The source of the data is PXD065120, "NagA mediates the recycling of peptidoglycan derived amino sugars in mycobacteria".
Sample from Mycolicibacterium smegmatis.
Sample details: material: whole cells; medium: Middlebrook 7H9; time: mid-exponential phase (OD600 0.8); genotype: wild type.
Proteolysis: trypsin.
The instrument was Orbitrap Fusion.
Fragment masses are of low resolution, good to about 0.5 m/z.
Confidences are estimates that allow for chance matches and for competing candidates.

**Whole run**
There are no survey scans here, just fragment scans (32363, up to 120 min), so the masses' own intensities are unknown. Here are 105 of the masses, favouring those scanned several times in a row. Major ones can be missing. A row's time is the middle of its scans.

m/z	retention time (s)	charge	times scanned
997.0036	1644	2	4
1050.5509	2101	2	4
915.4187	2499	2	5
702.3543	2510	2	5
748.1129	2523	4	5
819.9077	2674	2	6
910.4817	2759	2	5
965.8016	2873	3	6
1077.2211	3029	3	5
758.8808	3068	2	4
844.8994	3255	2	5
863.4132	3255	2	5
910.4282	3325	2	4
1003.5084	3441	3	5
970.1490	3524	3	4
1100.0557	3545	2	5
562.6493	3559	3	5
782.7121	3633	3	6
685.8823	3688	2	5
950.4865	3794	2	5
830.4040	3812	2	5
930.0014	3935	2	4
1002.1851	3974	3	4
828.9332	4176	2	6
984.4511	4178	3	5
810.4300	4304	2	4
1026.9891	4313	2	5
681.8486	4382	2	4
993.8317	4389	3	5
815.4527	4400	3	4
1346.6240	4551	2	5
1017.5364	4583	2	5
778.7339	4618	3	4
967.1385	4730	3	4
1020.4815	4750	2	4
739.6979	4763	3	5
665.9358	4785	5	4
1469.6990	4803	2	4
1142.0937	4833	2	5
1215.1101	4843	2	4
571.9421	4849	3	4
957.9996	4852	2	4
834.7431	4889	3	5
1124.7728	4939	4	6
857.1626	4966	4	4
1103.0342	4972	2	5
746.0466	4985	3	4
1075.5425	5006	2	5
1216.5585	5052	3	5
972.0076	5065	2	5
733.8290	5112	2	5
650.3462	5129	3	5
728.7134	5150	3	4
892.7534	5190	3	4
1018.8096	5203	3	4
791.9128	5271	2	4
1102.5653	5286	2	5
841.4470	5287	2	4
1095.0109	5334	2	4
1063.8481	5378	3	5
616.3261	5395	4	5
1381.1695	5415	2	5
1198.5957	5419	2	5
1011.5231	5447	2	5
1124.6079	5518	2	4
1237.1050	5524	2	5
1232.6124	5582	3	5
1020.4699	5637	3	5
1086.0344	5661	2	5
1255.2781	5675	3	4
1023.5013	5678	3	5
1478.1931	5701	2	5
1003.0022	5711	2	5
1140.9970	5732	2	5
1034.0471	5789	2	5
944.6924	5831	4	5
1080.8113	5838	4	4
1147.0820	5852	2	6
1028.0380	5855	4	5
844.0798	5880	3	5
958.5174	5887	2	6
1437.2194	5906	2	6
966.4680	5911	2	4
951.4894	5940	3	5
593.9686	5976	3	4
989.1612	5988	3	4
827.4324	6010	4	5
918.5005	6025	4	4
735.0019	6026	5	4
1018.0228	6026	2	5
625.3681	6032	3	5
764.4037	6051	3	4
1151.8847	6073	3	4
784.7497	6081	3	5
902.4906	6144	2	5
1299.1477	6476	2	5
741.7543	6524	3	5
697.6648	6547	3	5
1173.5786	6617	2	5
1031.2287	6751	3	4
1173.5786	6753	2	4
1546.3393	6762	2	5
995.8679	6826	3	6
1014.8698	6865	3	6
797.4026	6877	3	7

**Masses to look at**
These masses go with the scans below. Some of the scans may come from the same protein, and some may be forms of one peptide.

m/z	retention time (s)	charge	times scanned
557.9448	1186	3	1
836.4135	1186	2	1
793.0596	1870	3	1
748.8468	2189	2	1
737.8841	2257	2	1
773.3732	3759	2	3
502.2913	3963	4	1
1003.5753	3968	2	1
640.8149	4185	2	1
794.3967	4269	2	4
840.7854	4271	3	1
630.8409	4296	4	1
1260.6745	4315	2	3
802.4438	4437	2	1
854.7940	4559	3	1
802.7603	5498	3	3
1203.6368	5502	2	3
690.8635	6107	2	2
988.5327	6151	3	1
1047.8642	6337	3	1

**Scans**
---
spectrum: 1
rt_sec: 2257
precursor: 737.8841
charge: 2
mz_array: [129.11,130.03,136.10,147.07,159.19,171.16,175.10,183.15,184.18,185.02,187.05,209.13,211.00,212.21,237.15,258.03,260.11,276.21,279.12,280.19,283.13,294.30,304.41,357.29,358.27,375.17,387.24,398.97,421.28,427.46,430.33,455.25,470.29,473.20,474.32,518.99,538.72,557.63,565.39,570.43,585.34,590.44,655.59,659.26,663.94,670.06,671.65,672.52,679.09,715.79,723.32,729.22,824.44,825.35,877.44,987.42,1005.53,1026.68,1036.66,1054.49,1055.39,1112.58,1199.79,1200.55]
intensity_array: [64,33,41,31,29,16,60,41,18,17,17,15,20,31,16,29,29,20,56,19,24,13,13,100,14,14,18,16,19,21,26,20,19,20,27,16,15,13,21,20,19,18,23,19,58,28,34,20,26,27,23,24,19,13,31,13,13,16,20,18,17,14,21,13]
Identified fragments: 129.11 (y1-H2O+), 136.10 (immonium Y), 147.07 (y1+), 258.03 (b2-H2O+), 260.11 (y2+), 276.21 (b2+), 357.29 (y3+), 358.27 (y3+ iso1), 421.28 (b3-H2O+), 470.29 (y4+), 518.99 (y10++), 723.32 (b7-H2O+), 824.44 (b8-H2O+), 987.42 (b9-H2O+), 1005.53 (b9+), 1036.66 (y10+), 1199.79 (y11+)
First choice: KM(ox)YGGTSTYLPLK (almost certain, 99%)
Source protein: Protein translocase subunit SecY (secY, I7F8N2)

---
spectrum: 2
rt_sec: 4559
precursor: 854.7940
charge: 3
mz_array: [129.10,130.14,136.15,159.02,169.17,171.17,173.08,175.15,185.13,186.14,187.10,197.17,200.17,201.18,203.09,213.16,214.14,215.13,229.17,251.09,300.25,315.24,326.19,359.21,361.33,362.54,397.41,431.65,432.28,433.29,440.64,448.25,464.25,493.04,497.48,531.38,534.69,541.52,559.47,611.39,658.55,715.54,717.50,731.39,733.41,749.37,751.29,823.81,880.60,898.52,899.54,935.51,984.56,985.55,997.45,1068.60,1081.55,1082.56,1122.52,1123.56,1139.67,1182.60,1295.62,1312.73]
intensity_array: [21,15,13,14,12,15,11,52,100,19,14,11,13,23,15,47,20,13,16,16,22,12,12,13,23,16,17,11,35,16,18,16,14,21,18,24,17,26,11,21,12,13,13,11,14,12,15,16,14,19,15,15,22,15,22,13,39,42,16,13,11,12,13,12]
Identified fragments: 129.10 (a1+ or y1-H2O+), 136.15 (immonium Y), 197.17 (b2-NH3+), 201.18 (y2-NH3+), 497.48 (b5+ or b10-H2O++), 541.52 (y11++), 611.39 (b6+), 880.60 (b9-H2O+), 898.52 (b9+), 984.56 (y10+), 985.55 (y10+ iso1), 1068.60 (b11+), 1081.55 (y11+), 1139.67 (b12+ or y23++), 1182.60 (y12+), 1295.62 (y13+)
First choice: RGAIVNISSIGAQITPPGSGYYAAAK (highly likely, 90%)
Source protein: Short chain dehydrogenase (MSMEG_2026, A0QU00)

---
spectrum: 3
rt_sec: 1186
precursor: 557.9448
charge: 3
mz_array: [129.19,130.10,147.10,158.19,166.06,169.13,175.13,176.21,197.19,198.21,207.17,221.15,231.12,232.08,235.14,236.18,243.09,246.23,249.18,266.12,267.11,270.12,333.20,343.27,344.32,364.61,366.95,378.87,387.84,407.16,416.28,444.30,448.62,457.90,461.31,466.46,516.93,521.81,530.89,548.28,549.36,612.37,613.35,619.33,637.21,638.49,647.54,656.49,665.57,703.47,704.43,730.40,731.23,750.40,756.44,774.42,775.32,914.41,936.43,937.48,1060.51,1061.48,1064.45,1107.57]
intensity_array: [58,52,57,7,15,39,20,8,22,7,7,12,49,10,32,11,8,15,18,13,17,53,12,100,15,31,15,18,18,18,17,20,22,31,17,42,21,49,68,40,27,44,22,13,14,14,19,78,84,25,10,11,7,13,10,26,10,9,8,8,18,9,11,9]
Identified fragments: 129.19 (y1-H2O+), 147.10 (y1+), 246.23 (y2+), 249.18 (b2-H2O+ or y5-H2O++), 267.11 (b2+), 270.12 (b4++), 343.27 (y3+), 387.84 (b6++), 416.28 (b7++), 457.90 (b8-H2O++), 521.81 (b9-H2O++), 530.89 (b9++), 612.37 (y6+), 613.35 (y6+ iso1), 619.33 (b5-H2O+), 656.49 (b12-H2O++), 665.57 (b12++), 703.47 (y13++), 756.44 (b6-H2O+), 774.42 (b6+), 775.32 (b6+ iso1), 914.41 (b8-H2O+), 1060.51 (b9+), 1061.48 (b9+ iso1)
First choice: EHDRVHGTQPGDPVK (almost certain, 99%)
Source protein: Short chain dehydrogenase (MSMEG_2026, A0QU00)

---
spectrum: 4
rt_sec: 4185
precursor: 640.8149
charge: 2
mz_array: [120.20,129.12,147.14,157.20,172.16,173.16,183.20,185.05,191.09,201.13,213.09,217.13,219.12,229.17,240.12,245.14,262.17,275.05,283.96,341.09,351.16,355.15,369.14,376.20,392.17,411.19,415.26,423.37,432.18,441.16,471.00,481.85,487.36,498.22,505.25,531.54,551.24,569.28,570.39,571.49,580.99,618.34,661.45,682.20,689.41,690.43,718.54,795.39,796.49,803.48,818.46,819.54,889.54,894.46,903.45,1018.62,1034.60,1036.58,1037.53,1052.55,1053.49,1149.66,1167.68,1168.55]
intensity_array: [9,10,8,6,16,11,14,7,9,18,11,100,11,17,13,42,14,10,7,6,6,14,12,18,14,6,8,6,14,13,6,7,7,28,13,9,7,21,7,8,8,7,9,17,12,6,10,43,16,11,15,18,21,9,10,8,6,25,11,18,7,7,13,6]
Identified fragments: 129.12 (y1-H2O+), 147.14 (y1+), 415.26 (b3-NH3+), 432.18 (b3+), 618.34 (b4+), 689.41 (b5+), 690.43 (b5+ iso1), 803.48 (b6+)
First choice: QM(ox)RWANAM(ox)LK (about even, 40%)
Source protein: Uncharacterized protein (MSMEI_2764, I7FKE9), if the peptide is right

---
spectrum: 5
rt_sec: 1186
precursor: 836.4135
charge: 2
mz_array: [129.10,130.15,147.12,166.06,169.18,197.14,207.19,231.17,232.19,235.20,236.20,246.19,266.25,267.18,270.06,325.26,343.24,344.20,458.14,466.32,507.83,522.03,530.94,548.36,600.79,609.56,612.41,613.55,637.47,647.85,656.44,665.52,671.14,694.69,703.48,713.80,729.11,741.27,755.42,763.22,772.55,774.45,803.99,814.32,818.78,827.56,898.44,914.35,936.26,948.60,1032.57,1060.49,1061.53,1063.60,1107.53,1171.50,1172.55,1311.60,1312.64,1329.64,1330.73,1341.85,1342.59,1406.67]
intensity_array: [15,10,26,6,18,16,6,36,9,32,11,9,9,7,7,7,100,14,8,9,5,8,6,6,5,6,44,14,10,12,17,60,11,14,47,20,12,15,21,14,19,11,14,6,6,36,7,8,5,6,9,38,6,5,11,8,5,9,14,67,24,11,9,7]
The same neutral mass as scan 3, in a different charge state and at about the same time. The peaks in common include scan 3's b9+, b9++, b12++, y1+, y2+, y3+, y6+ and y13++.
Identified fragments: 129.10 (y1-H2O+), 147.12 (y1+), 246.19 (y2+), 325.26 (y3-H2O+), 343.24 (y3+), 458.14 (y4+), 530.94 (b9++), 612.41 (y6+), 613.55 (y6+ iso1), 665.52 (b12++), 703.48 (y13++), 713.80 (b13++), 774.45 (b6+), 814.32 (b7-NH3+), 827.56 (precursor-H2O++), 898.44 (y9+), 914.35 (b8-H2O+), 1060.49 (b9+), 1061.53 (b9+ iso1), 1311.60 (b12-H2O+), 1312.64 (b12-NH3+), 1329.64 (b12+), 1330.73 (b12+ iso1)
First choice: EHDRVHGTQPGDPVK (almost certain, 99%)
Source protein: Short chain dehydrogenase (MSMEG_2026, A0QU00)

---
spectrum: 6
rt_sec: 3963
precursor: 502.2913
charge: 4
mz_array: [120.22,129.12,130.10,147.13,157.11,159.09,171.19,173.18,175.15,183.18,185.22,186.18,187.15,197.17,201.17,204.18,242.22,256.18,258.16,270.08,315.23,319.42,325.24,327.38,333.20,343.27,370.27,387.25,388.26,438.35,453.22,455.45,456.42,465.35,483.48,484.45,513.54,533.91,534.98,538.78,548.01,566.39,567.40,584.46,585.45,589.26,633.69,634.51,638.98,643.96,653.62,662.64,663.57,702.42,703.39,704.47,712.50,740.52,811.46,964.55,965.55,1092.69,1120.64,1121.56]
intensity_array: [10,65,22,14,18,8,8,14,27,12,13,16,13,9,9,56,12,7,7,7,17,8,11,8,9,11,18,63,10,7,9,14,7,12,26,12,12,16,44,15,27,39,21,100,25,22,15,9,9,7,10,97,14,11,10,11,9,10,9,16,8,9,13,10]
Identified fragments: 120.22 (immonium F), 129.12 (y1-H2O+), 147.13 (y1+), 204.18 (y2+), 242.22 (b2+), 315.23 (y3-H2O+), 333.20 (y3+), 370.27 (b4+), 465.35 (b5-H2O+), 483.48 (b5+), 534.98 (y9++), 566.39 (b6-H2O+), 584.46 (b6+ or y10++), 662.64 (y12++), 740.52 (b8+), 811.46 (y7+)
First choice: KLGALTVGVVTRPFSFEGK (almost certain, 99%)
Source protein: Cell division protein FtsZ (ftsZ, I7GBM4)

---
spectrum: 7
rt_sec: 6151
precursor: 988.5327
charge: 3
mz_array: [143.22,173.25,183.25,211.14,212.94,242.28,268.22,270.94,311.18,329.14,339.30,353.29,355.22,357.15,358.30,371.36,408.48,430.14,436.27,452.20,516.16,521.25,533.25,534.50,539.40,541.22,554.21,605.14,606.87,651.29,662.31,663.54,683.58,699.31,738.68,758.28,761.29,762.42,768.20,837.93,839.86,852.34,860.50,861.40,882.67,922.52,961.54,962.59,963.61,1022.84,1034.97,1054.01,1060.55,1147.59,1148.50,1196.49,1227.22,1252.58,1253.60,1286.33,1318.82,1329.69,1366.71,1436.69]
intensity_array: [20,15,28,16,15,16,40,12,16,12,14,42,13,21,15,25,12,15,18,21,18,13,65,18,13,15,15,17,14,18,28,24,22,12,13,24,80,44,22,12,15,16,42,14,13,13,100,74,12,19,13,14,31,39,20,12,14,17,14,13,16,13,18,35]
Identified fragments: 242.28 (b3+), 436.27 (y4+), 533.25 (y5+), 541.22 (b6+), 662.31 (y6+), 683.58 (b14++), 761.29 (y7+), 762.42 (y7+ iso1), 852.34 (b18++), 860.50 (y8+), 861.40 (y8+ iso1), 961.54 (y9+), 962.59 (y9+ iso1), 1060.55 (y10+), 1147.59 (y11+), 1148.50 (y11+ iso1), 1252.58 (b13+), 1253.60 (b13+ iso1), 1436.69 (b15+)
First choice: AAVEGLSGSLHTELAPLGISVTVVEPGGFR (almost certain, 99%)
Source protein: Short chain dehydrogenase (MSMEG_2026, A0QU00)

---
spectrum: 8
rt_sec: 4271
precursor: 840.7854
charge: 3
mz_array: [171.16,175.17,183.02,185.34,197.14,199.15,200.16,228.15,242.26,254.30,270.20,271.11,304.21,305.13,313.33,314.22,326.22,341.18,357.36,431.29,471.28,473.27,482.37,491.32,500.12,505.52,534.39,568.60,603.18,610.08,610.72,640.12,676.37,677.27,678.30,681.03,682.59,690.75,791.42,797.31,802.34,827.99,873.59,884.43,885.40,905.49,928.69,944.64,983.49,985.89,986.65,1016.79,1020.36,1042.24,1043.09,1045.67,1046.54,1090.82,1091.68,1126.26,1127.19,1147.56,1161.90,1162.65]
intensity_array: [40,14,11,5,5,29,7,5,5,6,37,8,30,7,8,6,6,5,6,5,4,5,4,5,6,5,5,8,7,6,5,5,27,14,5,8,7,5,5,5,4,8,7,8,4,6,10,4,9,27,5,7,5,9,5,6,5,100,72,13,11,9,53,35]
Identified fragments: 171.16 (a2+), 175.17 (y1+), 199.15 (b2+), 242.26 (a3+), 270.20 (b3+), 304.21 (y2+), 313.33 (a4+), 341.18 (b4+), 802.34 (y7+), 827.99 (y15++), 873.59 (y8+), 944.64 (y9+), 985.89 (y18++), 1042.24 (y19++), 1045.67 (y10+), 1090.82 (y20++), 1126.26 (y21++), 1161.90 (y22++)
First choice: VVAAPLDVTRPEQVTAAAQLADER (almost certain, 99%)
Source protein: Short chain dehydrogenase (MSMEG_2026, A0QU00)

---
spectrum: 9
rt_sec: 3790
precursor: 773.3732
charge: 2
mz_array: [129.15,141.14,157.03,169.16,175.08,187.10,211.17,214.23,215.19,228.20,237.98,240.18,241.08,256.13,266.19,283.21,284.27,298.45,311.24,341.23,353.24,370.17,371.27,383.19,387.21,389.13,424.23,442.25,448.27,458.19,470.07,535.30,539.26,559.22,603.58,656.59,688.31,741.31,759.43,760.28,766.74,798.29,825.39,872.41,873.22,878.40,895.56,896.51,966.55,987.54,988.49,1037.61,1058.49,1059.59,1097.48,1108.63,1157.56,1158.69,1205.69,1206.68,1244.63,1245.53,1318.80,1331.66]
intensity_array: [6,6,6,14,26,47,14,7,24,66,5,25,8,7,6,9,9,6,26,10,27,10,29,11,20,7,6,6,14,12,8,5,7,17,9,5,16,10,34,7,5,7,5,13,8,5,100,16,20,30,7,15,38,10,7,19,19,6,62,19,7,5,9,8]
Identified fragments: 157.03 (y1-H2O+), 175.08 (y1+), 187.10 (a2+), 215.19 (b2+), 370.17 (y3-NH3+), 371.27 (y7-H2O++ or b4-H2O+), 387.21 (y3+), 389.13 (b4+), 458.19 (y4+), 470.07 (b5-H2O+), 559.22 (y5+ or b6+), 688.31 (y6+), 741.31 (y7-H2O+), 759.43 (y7+), 760.28 (y7+ iso1), 872.41 (y8+), 873.22 (y8+ iso1), 987.54 (y9+), 988.49 (y9+ iso1), 1058.49 (y10+), 1059.59 (y10+ iso1), 1157.56 (y11+), 1158.69 (y11+ iso1), 1244.63 (y12+), 1245.53 (y12+ iso1), 1331.66 (y13+)
First choice: DVSSVADIAETAPDR (almost certain, 99%)
Source protein: Short chain dehydrogenase (MSMEG_2026, A0QU00)

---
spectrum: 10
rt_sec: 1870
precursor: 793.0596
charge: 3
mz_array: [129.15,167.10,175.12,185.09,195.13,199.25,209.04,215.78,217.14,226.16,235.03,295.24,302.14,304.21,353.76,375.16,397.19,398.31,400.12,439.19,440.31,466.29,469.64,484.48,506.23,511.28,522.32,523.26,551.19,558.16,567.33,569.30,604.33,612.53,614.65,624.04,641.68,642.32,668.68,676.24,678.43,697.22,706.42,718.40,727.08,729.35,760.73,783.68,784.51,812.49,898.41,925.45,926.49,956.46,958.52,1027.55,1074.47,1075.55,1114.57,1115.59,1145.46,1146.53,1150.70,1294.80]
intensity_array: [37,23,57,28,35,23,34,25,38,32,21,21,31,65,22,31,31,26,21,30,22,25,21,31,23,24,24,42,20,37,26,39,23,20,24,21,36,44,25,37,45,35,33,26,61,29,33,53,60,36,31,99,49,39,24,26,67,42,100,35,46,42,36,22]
Identified fragments: 175.12 (y1+), 353.76 (y6++), 375.16 (b4+ or y3+), 397.19 (y7++), 551.19 (b6-H2O+ or y5-H2O+), 569.30 (y5+ or b6+), 614.65 (y11++), 668.68 (y18+++ or b19+++), 676.24 (b13++), 678.43 (y12++), 706.42 (y6+), 727.08 (y13++), 783.68 (y14++), 812.49 (b8+), 925.45 (b9+), 926.49 (b9+ iso1), 956.46 (y8+), 1027.55 (y9+), 1114.57 (y10+), 1115.59 (y10+ iso1), 1150.70 (b11+)
First choice: LSSSHGENLPQISAYSHGHTVR (almost certain, 99%)
Source protein: Conserved exported protein (MSMEI_5543, I7FSZ7)

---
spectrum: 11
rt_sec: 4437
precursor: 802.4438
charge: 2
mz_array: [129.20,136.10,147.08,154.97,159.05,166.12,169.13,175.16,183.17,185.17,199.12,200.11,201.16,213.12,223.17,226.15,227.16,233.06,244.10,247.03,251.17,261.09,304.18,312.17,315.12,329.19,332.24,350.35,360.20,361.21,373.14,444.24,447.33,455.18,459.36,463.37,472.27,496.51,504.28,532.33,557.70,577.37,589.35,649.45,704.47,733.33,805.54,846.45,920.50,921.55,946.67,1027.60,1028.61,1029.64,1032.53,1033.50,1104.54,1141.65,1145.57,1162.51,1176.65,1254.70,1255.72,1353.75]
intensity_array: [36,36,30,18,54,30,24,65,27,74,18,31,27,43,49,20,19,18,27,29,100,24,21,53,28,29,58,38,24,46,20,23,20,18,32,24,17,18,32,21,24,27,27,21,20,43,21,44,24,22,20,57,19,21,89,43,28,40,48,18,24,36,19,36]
Identified fragments: 175.16 (y1+), 223.17 (a2+), 251.17 (b2+), 304.18 (y2+), 332.24 (b3-H2O+), 350.35 (b3+), 361.21 (y3+), 463.37 (b4+), 577.37 (b5+), 589.35 (y5+), 704.47 (y6+), 1027.60 (y9+), 1028.61 (y9+ iso1), 1141.65 (y10+), 1254.70 (y11+), 1255.72 (y11+ iso1), 1353.75 (y12+)
First choice: HLVLNPIIDIDGER (almost certain, 99%)
Source protein: SnoaL-like domain-containing protein (MSMEG_1581, A0QSS2)

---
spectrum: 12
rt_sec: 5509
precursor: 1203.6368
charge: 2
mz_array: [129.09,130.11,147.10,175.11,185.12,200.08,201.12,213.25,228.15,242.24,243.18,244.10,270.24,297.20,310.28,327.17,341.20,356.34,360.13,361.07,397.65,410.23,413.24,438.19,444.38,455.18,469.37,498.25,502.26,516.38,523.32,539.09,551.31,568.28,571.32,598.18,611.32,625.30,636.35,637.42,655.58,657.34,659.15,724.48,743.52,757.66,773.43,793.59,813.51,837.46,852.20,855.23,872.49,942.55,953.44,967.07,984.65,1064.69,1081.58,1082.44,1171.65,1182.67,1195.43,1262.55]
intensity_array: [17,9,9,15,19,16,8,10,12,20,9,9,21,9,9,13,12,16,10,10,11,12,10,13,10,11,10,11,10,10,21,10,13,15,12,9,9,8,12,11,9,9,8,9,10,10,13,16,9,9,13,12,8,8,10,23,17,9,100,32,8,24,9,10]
Against scan 2, the neutral mass is about 156.10 Da lighter. Recurring here: scan 2's y10+, y11+ and y12+. Moved by the same mass: that scan's b6+ to 455.18 (b5+ here).
Identified fragments: 129.09 (b2+), 147.10 (y1+), 200.08 (y2-H2O+), 242.24 (b3+), 341.20 (b4+), 360.13 (y4+), 438.19 (b5-NH3+), 455.18 (b5+), 523.32 (y5+), 551.31 (b6-NH3+), 568.28 (b6+), 655.58 (b7+), 724.48 (b8-H2O+), 743.52 (y7+), 837.46 (b9-H2O+), 984.65 (y10+), 1081.58 (y11+), 1082.44 (y11+ iso1), 1182.67 (y12+)
First choice: GAIVNISSIGAQITPPGSGYYAAAK (almost certain, 99%)
Source protein: Short chain dehydrogenase (MSMEG_2026, A0QU00)

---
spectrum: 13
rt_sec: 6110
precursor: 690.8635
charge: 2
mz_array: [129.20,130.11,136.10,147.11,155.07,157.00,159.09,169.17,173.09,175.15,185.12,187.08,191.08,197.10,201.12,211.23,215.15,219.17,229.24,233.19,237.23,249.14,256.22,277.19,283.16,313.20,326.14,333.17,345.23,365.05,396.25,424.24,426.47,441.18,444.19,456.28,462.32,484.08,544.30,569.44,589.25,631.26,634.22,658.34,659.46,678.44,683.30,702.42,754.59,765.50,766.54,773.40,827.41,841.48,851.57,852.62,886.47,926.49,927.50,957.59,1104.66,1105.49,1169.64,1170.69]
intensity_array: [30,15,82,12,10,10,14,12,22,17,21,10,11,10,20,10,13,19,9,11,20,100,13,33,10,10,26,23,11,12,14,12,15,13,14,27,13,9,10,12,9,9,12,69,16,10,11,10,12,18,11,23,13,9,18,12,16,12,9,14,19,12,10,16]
Identified fragments: 129.20 (y1-H2O+), 147.11 (y1+), 159.09 (immonium W), 249.14 (a2+), 277.19 (b2+), 333.17 (y2+), 396.25 (a3+), 424.24 (b3+), 462.32 (y3+), 544.30 (y4-NH3+), 658.34 (y5+), 659.46 (y5+ iso1), 773.40 (y6+), 886.47 (y7+), 957.59 (y8+), 1104.66 (y9+), 1105.49 (y9+ iso1)
First choice: YIFAIDPVEWK (almost certain, 99%)
Source protein: alcohol dehydrogenase (MSMEG_5866, A0R4K5)

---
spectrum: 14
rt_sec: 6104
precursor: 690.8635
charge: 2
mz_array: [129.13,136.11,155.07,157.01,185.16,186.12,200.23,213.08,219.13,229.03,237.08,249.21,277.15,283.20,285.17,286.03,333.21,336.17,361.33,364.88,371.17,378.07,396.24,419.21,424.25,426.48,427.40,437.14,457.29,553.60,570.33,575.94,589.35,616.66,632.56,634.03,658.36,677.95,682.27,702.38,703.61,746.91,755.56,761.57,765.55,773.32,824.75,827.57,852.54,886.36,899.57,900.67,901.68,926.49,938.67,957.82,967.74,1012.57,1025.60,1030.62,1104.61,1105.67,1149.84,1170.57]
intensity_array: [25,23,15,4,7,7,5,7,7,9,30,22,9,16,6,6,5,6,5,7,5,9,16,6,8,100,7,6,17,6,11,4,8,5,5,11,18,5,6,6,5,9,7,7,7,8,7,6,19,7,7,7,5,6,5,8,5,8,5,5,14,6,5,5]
Same precursor as scan 13 and at about the same time. Recurring here: scan 13's b2+, b3+, y2+, y5+, y6+ and y9+.
Identified fragments: 129.13 (y1-H2O+), 249.21 (a2+), 277.15 (b2+), 333.21 (y2+), 396.24 (a3+), 424.25 (b3+), 658.36 (y5+), 773.32 (y6+), 1030.62 (b9-H2O+), 1104.61 (y9+), 1105.67 (y9+ iso1)
First choice: YIFAIDPVEWK (almost certain, 99%)
Source protein: alcohol dehydrogenase (MSMEG_5866, A0R4K5)

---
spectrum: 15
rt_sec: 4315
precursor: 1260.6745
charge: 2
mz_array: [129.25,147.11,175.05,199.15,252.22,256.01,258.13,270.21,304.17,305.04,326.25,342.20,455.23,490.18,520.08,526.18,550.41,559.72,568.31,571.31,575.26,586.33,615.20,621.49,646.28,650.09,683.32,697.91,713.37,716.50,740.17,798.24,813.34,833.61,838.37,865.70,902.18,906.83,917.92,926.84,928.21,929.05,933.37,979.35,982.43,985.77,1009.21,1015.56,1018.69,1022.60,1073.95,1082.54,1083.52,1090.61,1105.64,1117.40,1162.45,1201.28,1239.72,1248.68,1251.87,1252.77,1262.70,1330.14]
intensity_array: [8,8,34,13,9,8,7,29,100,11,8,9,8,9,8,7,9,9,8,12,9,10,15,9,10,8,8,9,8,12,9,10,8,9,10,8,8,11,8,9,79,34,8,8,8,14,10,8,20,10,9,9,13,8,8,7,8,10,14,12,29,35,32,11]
The same neutral mass as scan 8, in a different charge state. The peaks in common include that scan's b2+, b3+, y1+, y2+, y18++ and y20++.
Identified fragments: 175.05 (y1+), 199.15 (b2+), 252.22 (b3-H2O+), 270.21 (b3+), 304.17 (y2+), 490.18 (y4+), 586.33 (y5-NH3+), 713.37 (y6-H2O+), 928.21 (y17++), 985.77 (y18++), 1022.60 (b10+), 1090.61 (y20++), 1248.68 (b12+), 1251.87 (precursor-H2O++)
First choice: VVAAPLDVTRPEQVTAAAQLADER (highly likely, 90%)
Source protein: Short chain dehydrogenase (MSMEG_2026, A0QU00)

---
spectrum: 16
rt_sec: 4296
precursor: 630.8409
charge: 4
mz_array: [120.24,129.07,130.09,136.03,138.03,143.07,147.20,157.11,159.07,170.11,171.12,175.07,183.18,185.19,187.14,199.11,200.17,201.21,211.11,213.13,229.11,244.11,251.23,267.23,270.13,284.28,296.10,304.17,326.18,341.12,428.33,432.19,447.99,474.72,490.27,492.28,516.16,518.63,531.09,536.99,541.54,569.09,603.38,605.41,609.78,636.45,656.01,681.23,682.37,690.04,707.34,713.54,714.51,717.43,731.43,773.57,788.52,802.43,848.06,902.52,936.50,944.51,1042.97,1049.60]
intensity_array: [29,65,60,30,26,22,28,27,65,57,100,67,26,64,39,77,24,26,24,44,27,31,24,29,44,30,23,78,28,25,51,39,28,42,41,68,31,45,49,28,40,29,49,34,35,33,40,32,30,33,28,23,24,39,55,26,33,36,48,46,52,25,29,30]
Same neutral mass as scan 15, in a different charge state and at about the same time. The peaks in common include that scan's b2+, b3+, y1+, y2+ and y4+.
Identified fragments: 157.11 (y1-H2O+), 171.12 (a2+), 175.07 (y1+), 199.11 (b2+), 270.13 (b3+), 304.17 (y2+), 341.12 (b4+), 490.27 (y4+), 603.38 (y5+), 731.43 (y6+), 802.43 (y7+), 944.51 (y9+)
First choice: VVAAPLDVTRPEQVTAAAQLADER (highly likely, 90%)
Source protein: Short chain dehydrogenase (MSMEG_2026, A0QU00)

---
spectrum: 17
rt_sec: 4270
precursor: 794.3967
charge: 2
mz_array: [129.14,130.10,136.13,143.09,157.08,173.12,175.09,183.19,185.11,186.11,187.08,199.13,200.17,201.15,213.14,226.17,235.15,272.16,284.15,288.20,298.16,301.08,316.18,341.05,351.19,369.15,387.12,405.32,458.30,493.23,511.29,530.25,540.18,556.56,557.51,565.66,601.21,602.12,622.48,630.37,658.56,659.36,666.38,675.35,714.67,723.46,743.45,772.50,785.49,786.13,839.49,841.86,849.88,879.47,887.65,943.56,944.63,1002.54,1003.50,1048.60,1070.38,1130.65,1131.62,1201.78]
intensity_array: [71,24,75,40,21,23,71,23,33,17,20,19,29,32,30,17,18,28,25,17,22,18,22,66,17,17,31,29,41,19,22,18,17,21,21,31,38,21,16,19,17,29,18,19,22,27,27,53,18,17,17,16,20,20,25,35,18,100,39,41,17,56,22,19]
Identified fragments: 143.09 (b2+), 157.08 (y1-H2O+), 175.09 (y1+), 272.16 (b3+), 288.20 (y2+), 351.19 (b7++), 369.15 (b4-H2O+), 387.12 (b4+), 458.30 (b5+), 601.21 (y10++), 659.36 (y5+), 723.46 (y12++), 772.50 (y6+), 785.49 (precursor-H2O++), 887.65 (y7+), 1002.54 (y8+), 1003.50 (y8+ iso1), 1130.65 (y9+), 1131.62 (y9+ iso1), 1201.78 (y10+)
First choice: AAEDAKDDIEELLR (almost certain, 99%)
Source protein: Cell division protein FtsZ (ftsZ, I7GBM4)

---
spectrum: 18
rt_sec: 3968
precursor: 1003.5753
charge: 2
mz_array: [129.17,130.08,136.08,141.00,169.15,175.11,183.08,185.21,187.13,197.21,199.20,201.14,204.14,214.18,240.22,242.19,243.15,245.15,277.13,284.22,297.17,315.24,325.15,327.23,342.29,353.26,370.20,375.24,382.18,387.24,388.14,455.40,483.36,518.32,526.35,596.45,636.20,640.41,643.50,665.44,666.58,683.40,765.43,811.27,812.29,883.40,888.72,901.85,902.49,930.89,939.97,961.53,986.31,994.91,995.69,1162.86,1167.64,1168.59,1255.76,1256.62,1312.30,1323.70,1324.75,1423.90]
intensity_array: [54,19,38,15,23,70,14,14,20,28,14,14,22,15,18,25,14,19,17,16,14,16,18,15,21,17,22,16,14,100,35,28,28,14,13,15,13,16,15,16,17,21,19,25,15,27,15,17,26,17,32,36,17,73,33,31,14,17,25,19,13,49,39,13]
The same neutral mass as scan 6, at another charge and at about the same time. Shared peaks include that scan's b2+, b4+, b5+, y2+ and y7+.
Identified fragments: 129.17 (y1-H2O+), 187.13 (y2-NH3+), 204.14 (y2+), 214.18 (a2+), 242.19 (b2+), 315.24 (y3-H2O+), 342.29 (a4+), 353.26 (b4-NH3+), 370.20 (b4+), 455.40 (a5+), 483.36 (b5+), 665.44 (b7-H2O+), 683.40 (b7+), 811.27 (y7+), 812.29 (y7+ iso1), 939.97 (y18++), 994.91 (precursor-H2O++), 1167.64 (y10+), 1323.70 (y12+), 1324.75 (y12+ iso1)
First choice: KLGALTVGVVTRPFSFEGK (almost certain, 99%)
Source protein: Cell division protein FtsZ (ftsZ, I7GBM4)

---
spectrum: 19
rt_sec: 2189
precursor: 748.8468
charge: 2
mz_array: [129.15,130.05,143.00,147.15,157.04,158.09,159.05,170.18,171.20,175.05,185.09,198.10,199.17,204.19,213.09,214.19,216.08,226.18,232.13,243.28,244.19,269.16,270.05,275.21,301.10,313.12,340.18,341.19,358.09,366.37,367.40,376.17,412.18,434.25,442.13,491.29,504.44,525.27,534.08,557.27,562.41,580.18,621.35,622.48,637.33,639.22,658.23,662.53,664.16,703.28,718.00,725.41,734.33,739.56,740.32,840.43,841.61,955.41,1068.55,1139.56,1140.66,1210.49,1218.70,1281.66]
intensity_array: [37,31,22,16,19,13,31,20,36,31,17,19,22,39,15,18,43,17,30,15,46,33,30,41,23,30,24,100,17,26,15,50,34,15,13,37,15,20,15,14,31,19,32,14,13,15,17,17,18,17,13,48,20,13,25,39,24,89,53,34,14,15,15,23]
Identified fragments: 129.15 (y1-H2O+), 147.15 (y1+), 198.10 (b2-H2O+), 199.17 (b2-NH3+), 204.19 (y2+), 216.08 (b2+), 269.16 (b3-H2O+), 275.21 (y3+), 340.18 (b4-H2O+), 341.19 (b4-NH3+), 358.09 (b4+), 376.17 (y4+), 412.18 (b5-NH3+), 491.29 (y5+), 525.27 (b6-NH3+), 562.41 (y6+), 725.41 (y7+), 840.43 (y8+), 841.61 (y8+ iso1), 955.41 (y9+), 1068.55 (y10+), 1139.56 (y11+), 1140.66 (y11+ iso1), 1210.49 (y12+), 1281.66 (y13+)
First choice: QSAAAIDDYADTAGK (almost certain, 99%)
Source protein: Short chain dehydrogenase (MSMEG_2026, A0QU00)

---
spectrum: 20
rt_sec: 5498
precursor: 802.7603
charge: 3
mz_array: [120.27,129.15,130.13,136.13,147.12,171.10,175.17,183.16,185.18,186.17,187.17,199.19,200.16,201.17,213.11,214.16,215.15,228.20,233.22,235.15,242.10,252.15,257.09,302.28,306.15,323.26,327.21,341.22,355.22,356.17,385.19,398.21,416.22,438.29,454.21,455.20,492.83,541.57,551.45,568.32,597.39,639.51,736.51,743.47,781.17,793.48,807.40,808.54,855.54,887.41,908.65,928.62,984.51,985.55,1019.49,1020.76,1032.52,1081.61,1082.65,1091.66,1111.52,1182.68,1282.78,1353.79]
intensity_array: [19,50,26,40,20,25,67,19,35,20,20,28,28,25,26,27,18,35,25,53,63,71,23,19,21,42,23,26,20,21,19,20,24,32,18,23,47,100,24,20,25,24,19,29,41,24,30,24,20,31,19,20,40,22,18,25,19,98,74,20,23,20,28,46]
Same neutral mass as scan 12, in a different charge state and at about the same time. Recurring here: scan 12's b4+, b5+, b6+, y1+, y7+, y10+, y11+ and y12+.
Identified fragments: 129.15 (b2+), 136.13 (immonium Y), 147.12 (y1+), 200.16 (y2-H2O+), 214.16 (a3+), 228.20 (b5++), 242.10 (b3+), 323.26 (b4-H2O+), 341.22 (b4+), 438.29 (b5-NH3+), 455.20 (b5+), 541.57 (y11++), 551.45 (b6-NH3+), 568.32 (b6+), 639.51 (y13-H2O++), 743.47 (y7+), 855.54 (b9+), 887.41 (y9+), 984.51 (y10+), 985.55 (y10+ iso1), 1081.61 (y11+), 1082.65 (y11+ iso1), 1111.52 (b12+), 1182.68 (y12+)
First choice: GAIVNISSIGAQITPPGSGYYAAAK (almost certain, 99%)
Source protein: Short chain dehydrogenase (MSMEG_2026, A0QU00)

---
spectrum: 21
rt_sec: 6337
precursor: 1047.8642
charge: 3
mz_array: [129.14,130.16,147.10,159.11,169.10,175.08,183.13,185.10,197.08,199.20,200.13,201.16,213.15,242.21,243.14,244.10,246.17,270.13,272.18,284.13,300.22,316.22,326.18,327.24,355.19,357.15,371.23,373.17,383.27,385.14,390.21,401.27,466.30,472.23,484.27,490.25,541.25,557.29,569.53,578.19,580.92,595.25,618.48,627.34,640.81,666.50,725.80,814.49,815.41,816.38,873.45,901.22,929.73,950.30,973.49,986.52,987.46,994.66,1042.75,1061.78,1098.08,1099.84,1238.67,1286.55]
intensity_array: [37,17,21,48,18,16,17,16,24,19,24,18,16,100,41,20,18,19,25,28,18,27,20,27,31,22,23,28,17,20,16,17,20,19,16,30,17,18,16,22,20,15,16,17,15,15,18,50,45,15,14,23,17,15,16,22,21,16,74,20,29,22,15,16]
Identified fragments: 129.14 (b2+ or y1-H2O+), 147.10 (y1+), 159.11 (immonium W), 242.21 (b3+), 246.17 (y2+), 327.24 (a4+), 355.19 (b4+), 472.23 (y4-H2O+), 490.25 (y4+), 541.25 (b5+), 618.48 (y5+), 814.49 (y7+), 901.22 (b15++), 986.52 (y9+)
First choice: GALIWEFNQPWSIEEIEIGDPVKDEVK (highly likely, 90%)
Source protein: alcohol dehydrogenase (MSMEG_5866, A0R4K5)

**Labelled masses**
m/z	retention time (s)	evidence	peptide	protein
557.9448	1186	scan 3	EHDRVHGTQPGDPVK	Short chain dehydrogenase (A0QU00)
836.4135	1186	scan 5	EHDRVHGTQPGDPVK	Short chain dehydrogenase (A0QU00)
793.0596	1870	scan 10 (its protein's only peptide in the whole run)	LSSSHGENLPQISAYSHGHTVR	Conserved exported protein (I7FSZ7) (rests on one peptide)
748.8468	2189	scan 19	QSAAAIDDYADTAGK	Short chain dehydrogenase (A0QU00)
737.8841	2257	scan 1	KM(ox)YGGTSTYLPLK	secY
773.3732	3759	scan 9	DVSSVADIAETAPDR	Short chain dehydrogenase (A0QU00)
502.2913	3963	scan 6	KLGALTVGVVTRPFSFEGK	ftsZ
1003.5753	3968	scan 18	KLGALTVGVVTRPFSFEGK	ftsZ
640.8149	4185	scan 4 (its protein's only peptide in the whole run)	QM(ox)RWANAM(ox)LK (only a guess)	Uncharacterized protein (I7FKE9), if the peptide is right (rests on one peptide)
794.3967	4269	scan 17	AAEDAKDDIEELLR	ftsZ
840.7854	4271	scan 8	VVAAPLDVTRPEQVTAAAQLADER	Short chain dehydrogenase (A0QU00)
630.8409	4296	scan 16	VVAAPLDVTRPEQVTAAAQLADER	Short chain dehydrogenase (A0QU00)
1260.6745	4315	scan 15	VVAAPLDVTRPEQVTAAAQLADER	Short chain dehydrogenase (A0QU00)
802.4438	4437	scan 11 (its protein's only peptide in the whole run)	HLVLNPIIDIDGER	SnoaL-like domain-containing protein (A0QSS2) (rests on one peptide)
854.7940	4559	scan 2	RGAIVNISSIGAQITPPGSGYYAAAK	Short chain dehydrogenase (A0QU00)
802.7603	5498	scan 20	GAIVNISSIGAQITPPGSGYYAAAK	Short chain dehydrogenase (A0QU00)
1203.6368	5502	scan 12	GAIVNISSIGAQITPPGSGYYAAAK	Short chain dehydrogenase (A0QU00)
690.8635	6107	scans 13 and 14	YIFAIDPVEWK	alcohol dehydrogenase (A0R4K5)
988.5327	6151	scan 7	AAVEGLSGSLHTELAPLGISVTVVEPGGFR	Short chain dehydrogenase (A0QU00)
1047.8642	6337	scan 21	GALIWEFNQPWSIEEIEIGDPVKDEVK	alcohol dehydrogenase (A0R4K5)

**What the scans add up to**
- Scans 2, 3, 5, 7, 8, 9, 12, 15, 16, 19 and 20: 7 peptides of Short chain dehydrogenase (MSMEG_2026, A0QU00). These scans cover residues 34-72, 126-181, 191-205 and 209-223 of its 276 residues.
- Scans 6, 17 and 18: 2 peptides of Cell division protein FtsZ (ftsZ, I7GBM4). These scans cover residues 101-114 and 143-161 of its 408 residues.
- Scans 13, 14 and 21: 2 peptides of alcohol dehydrogenase (MSMEG_5866, A0R4K5). These scans cover residues 5-31 and 213-223 of its 375 residues.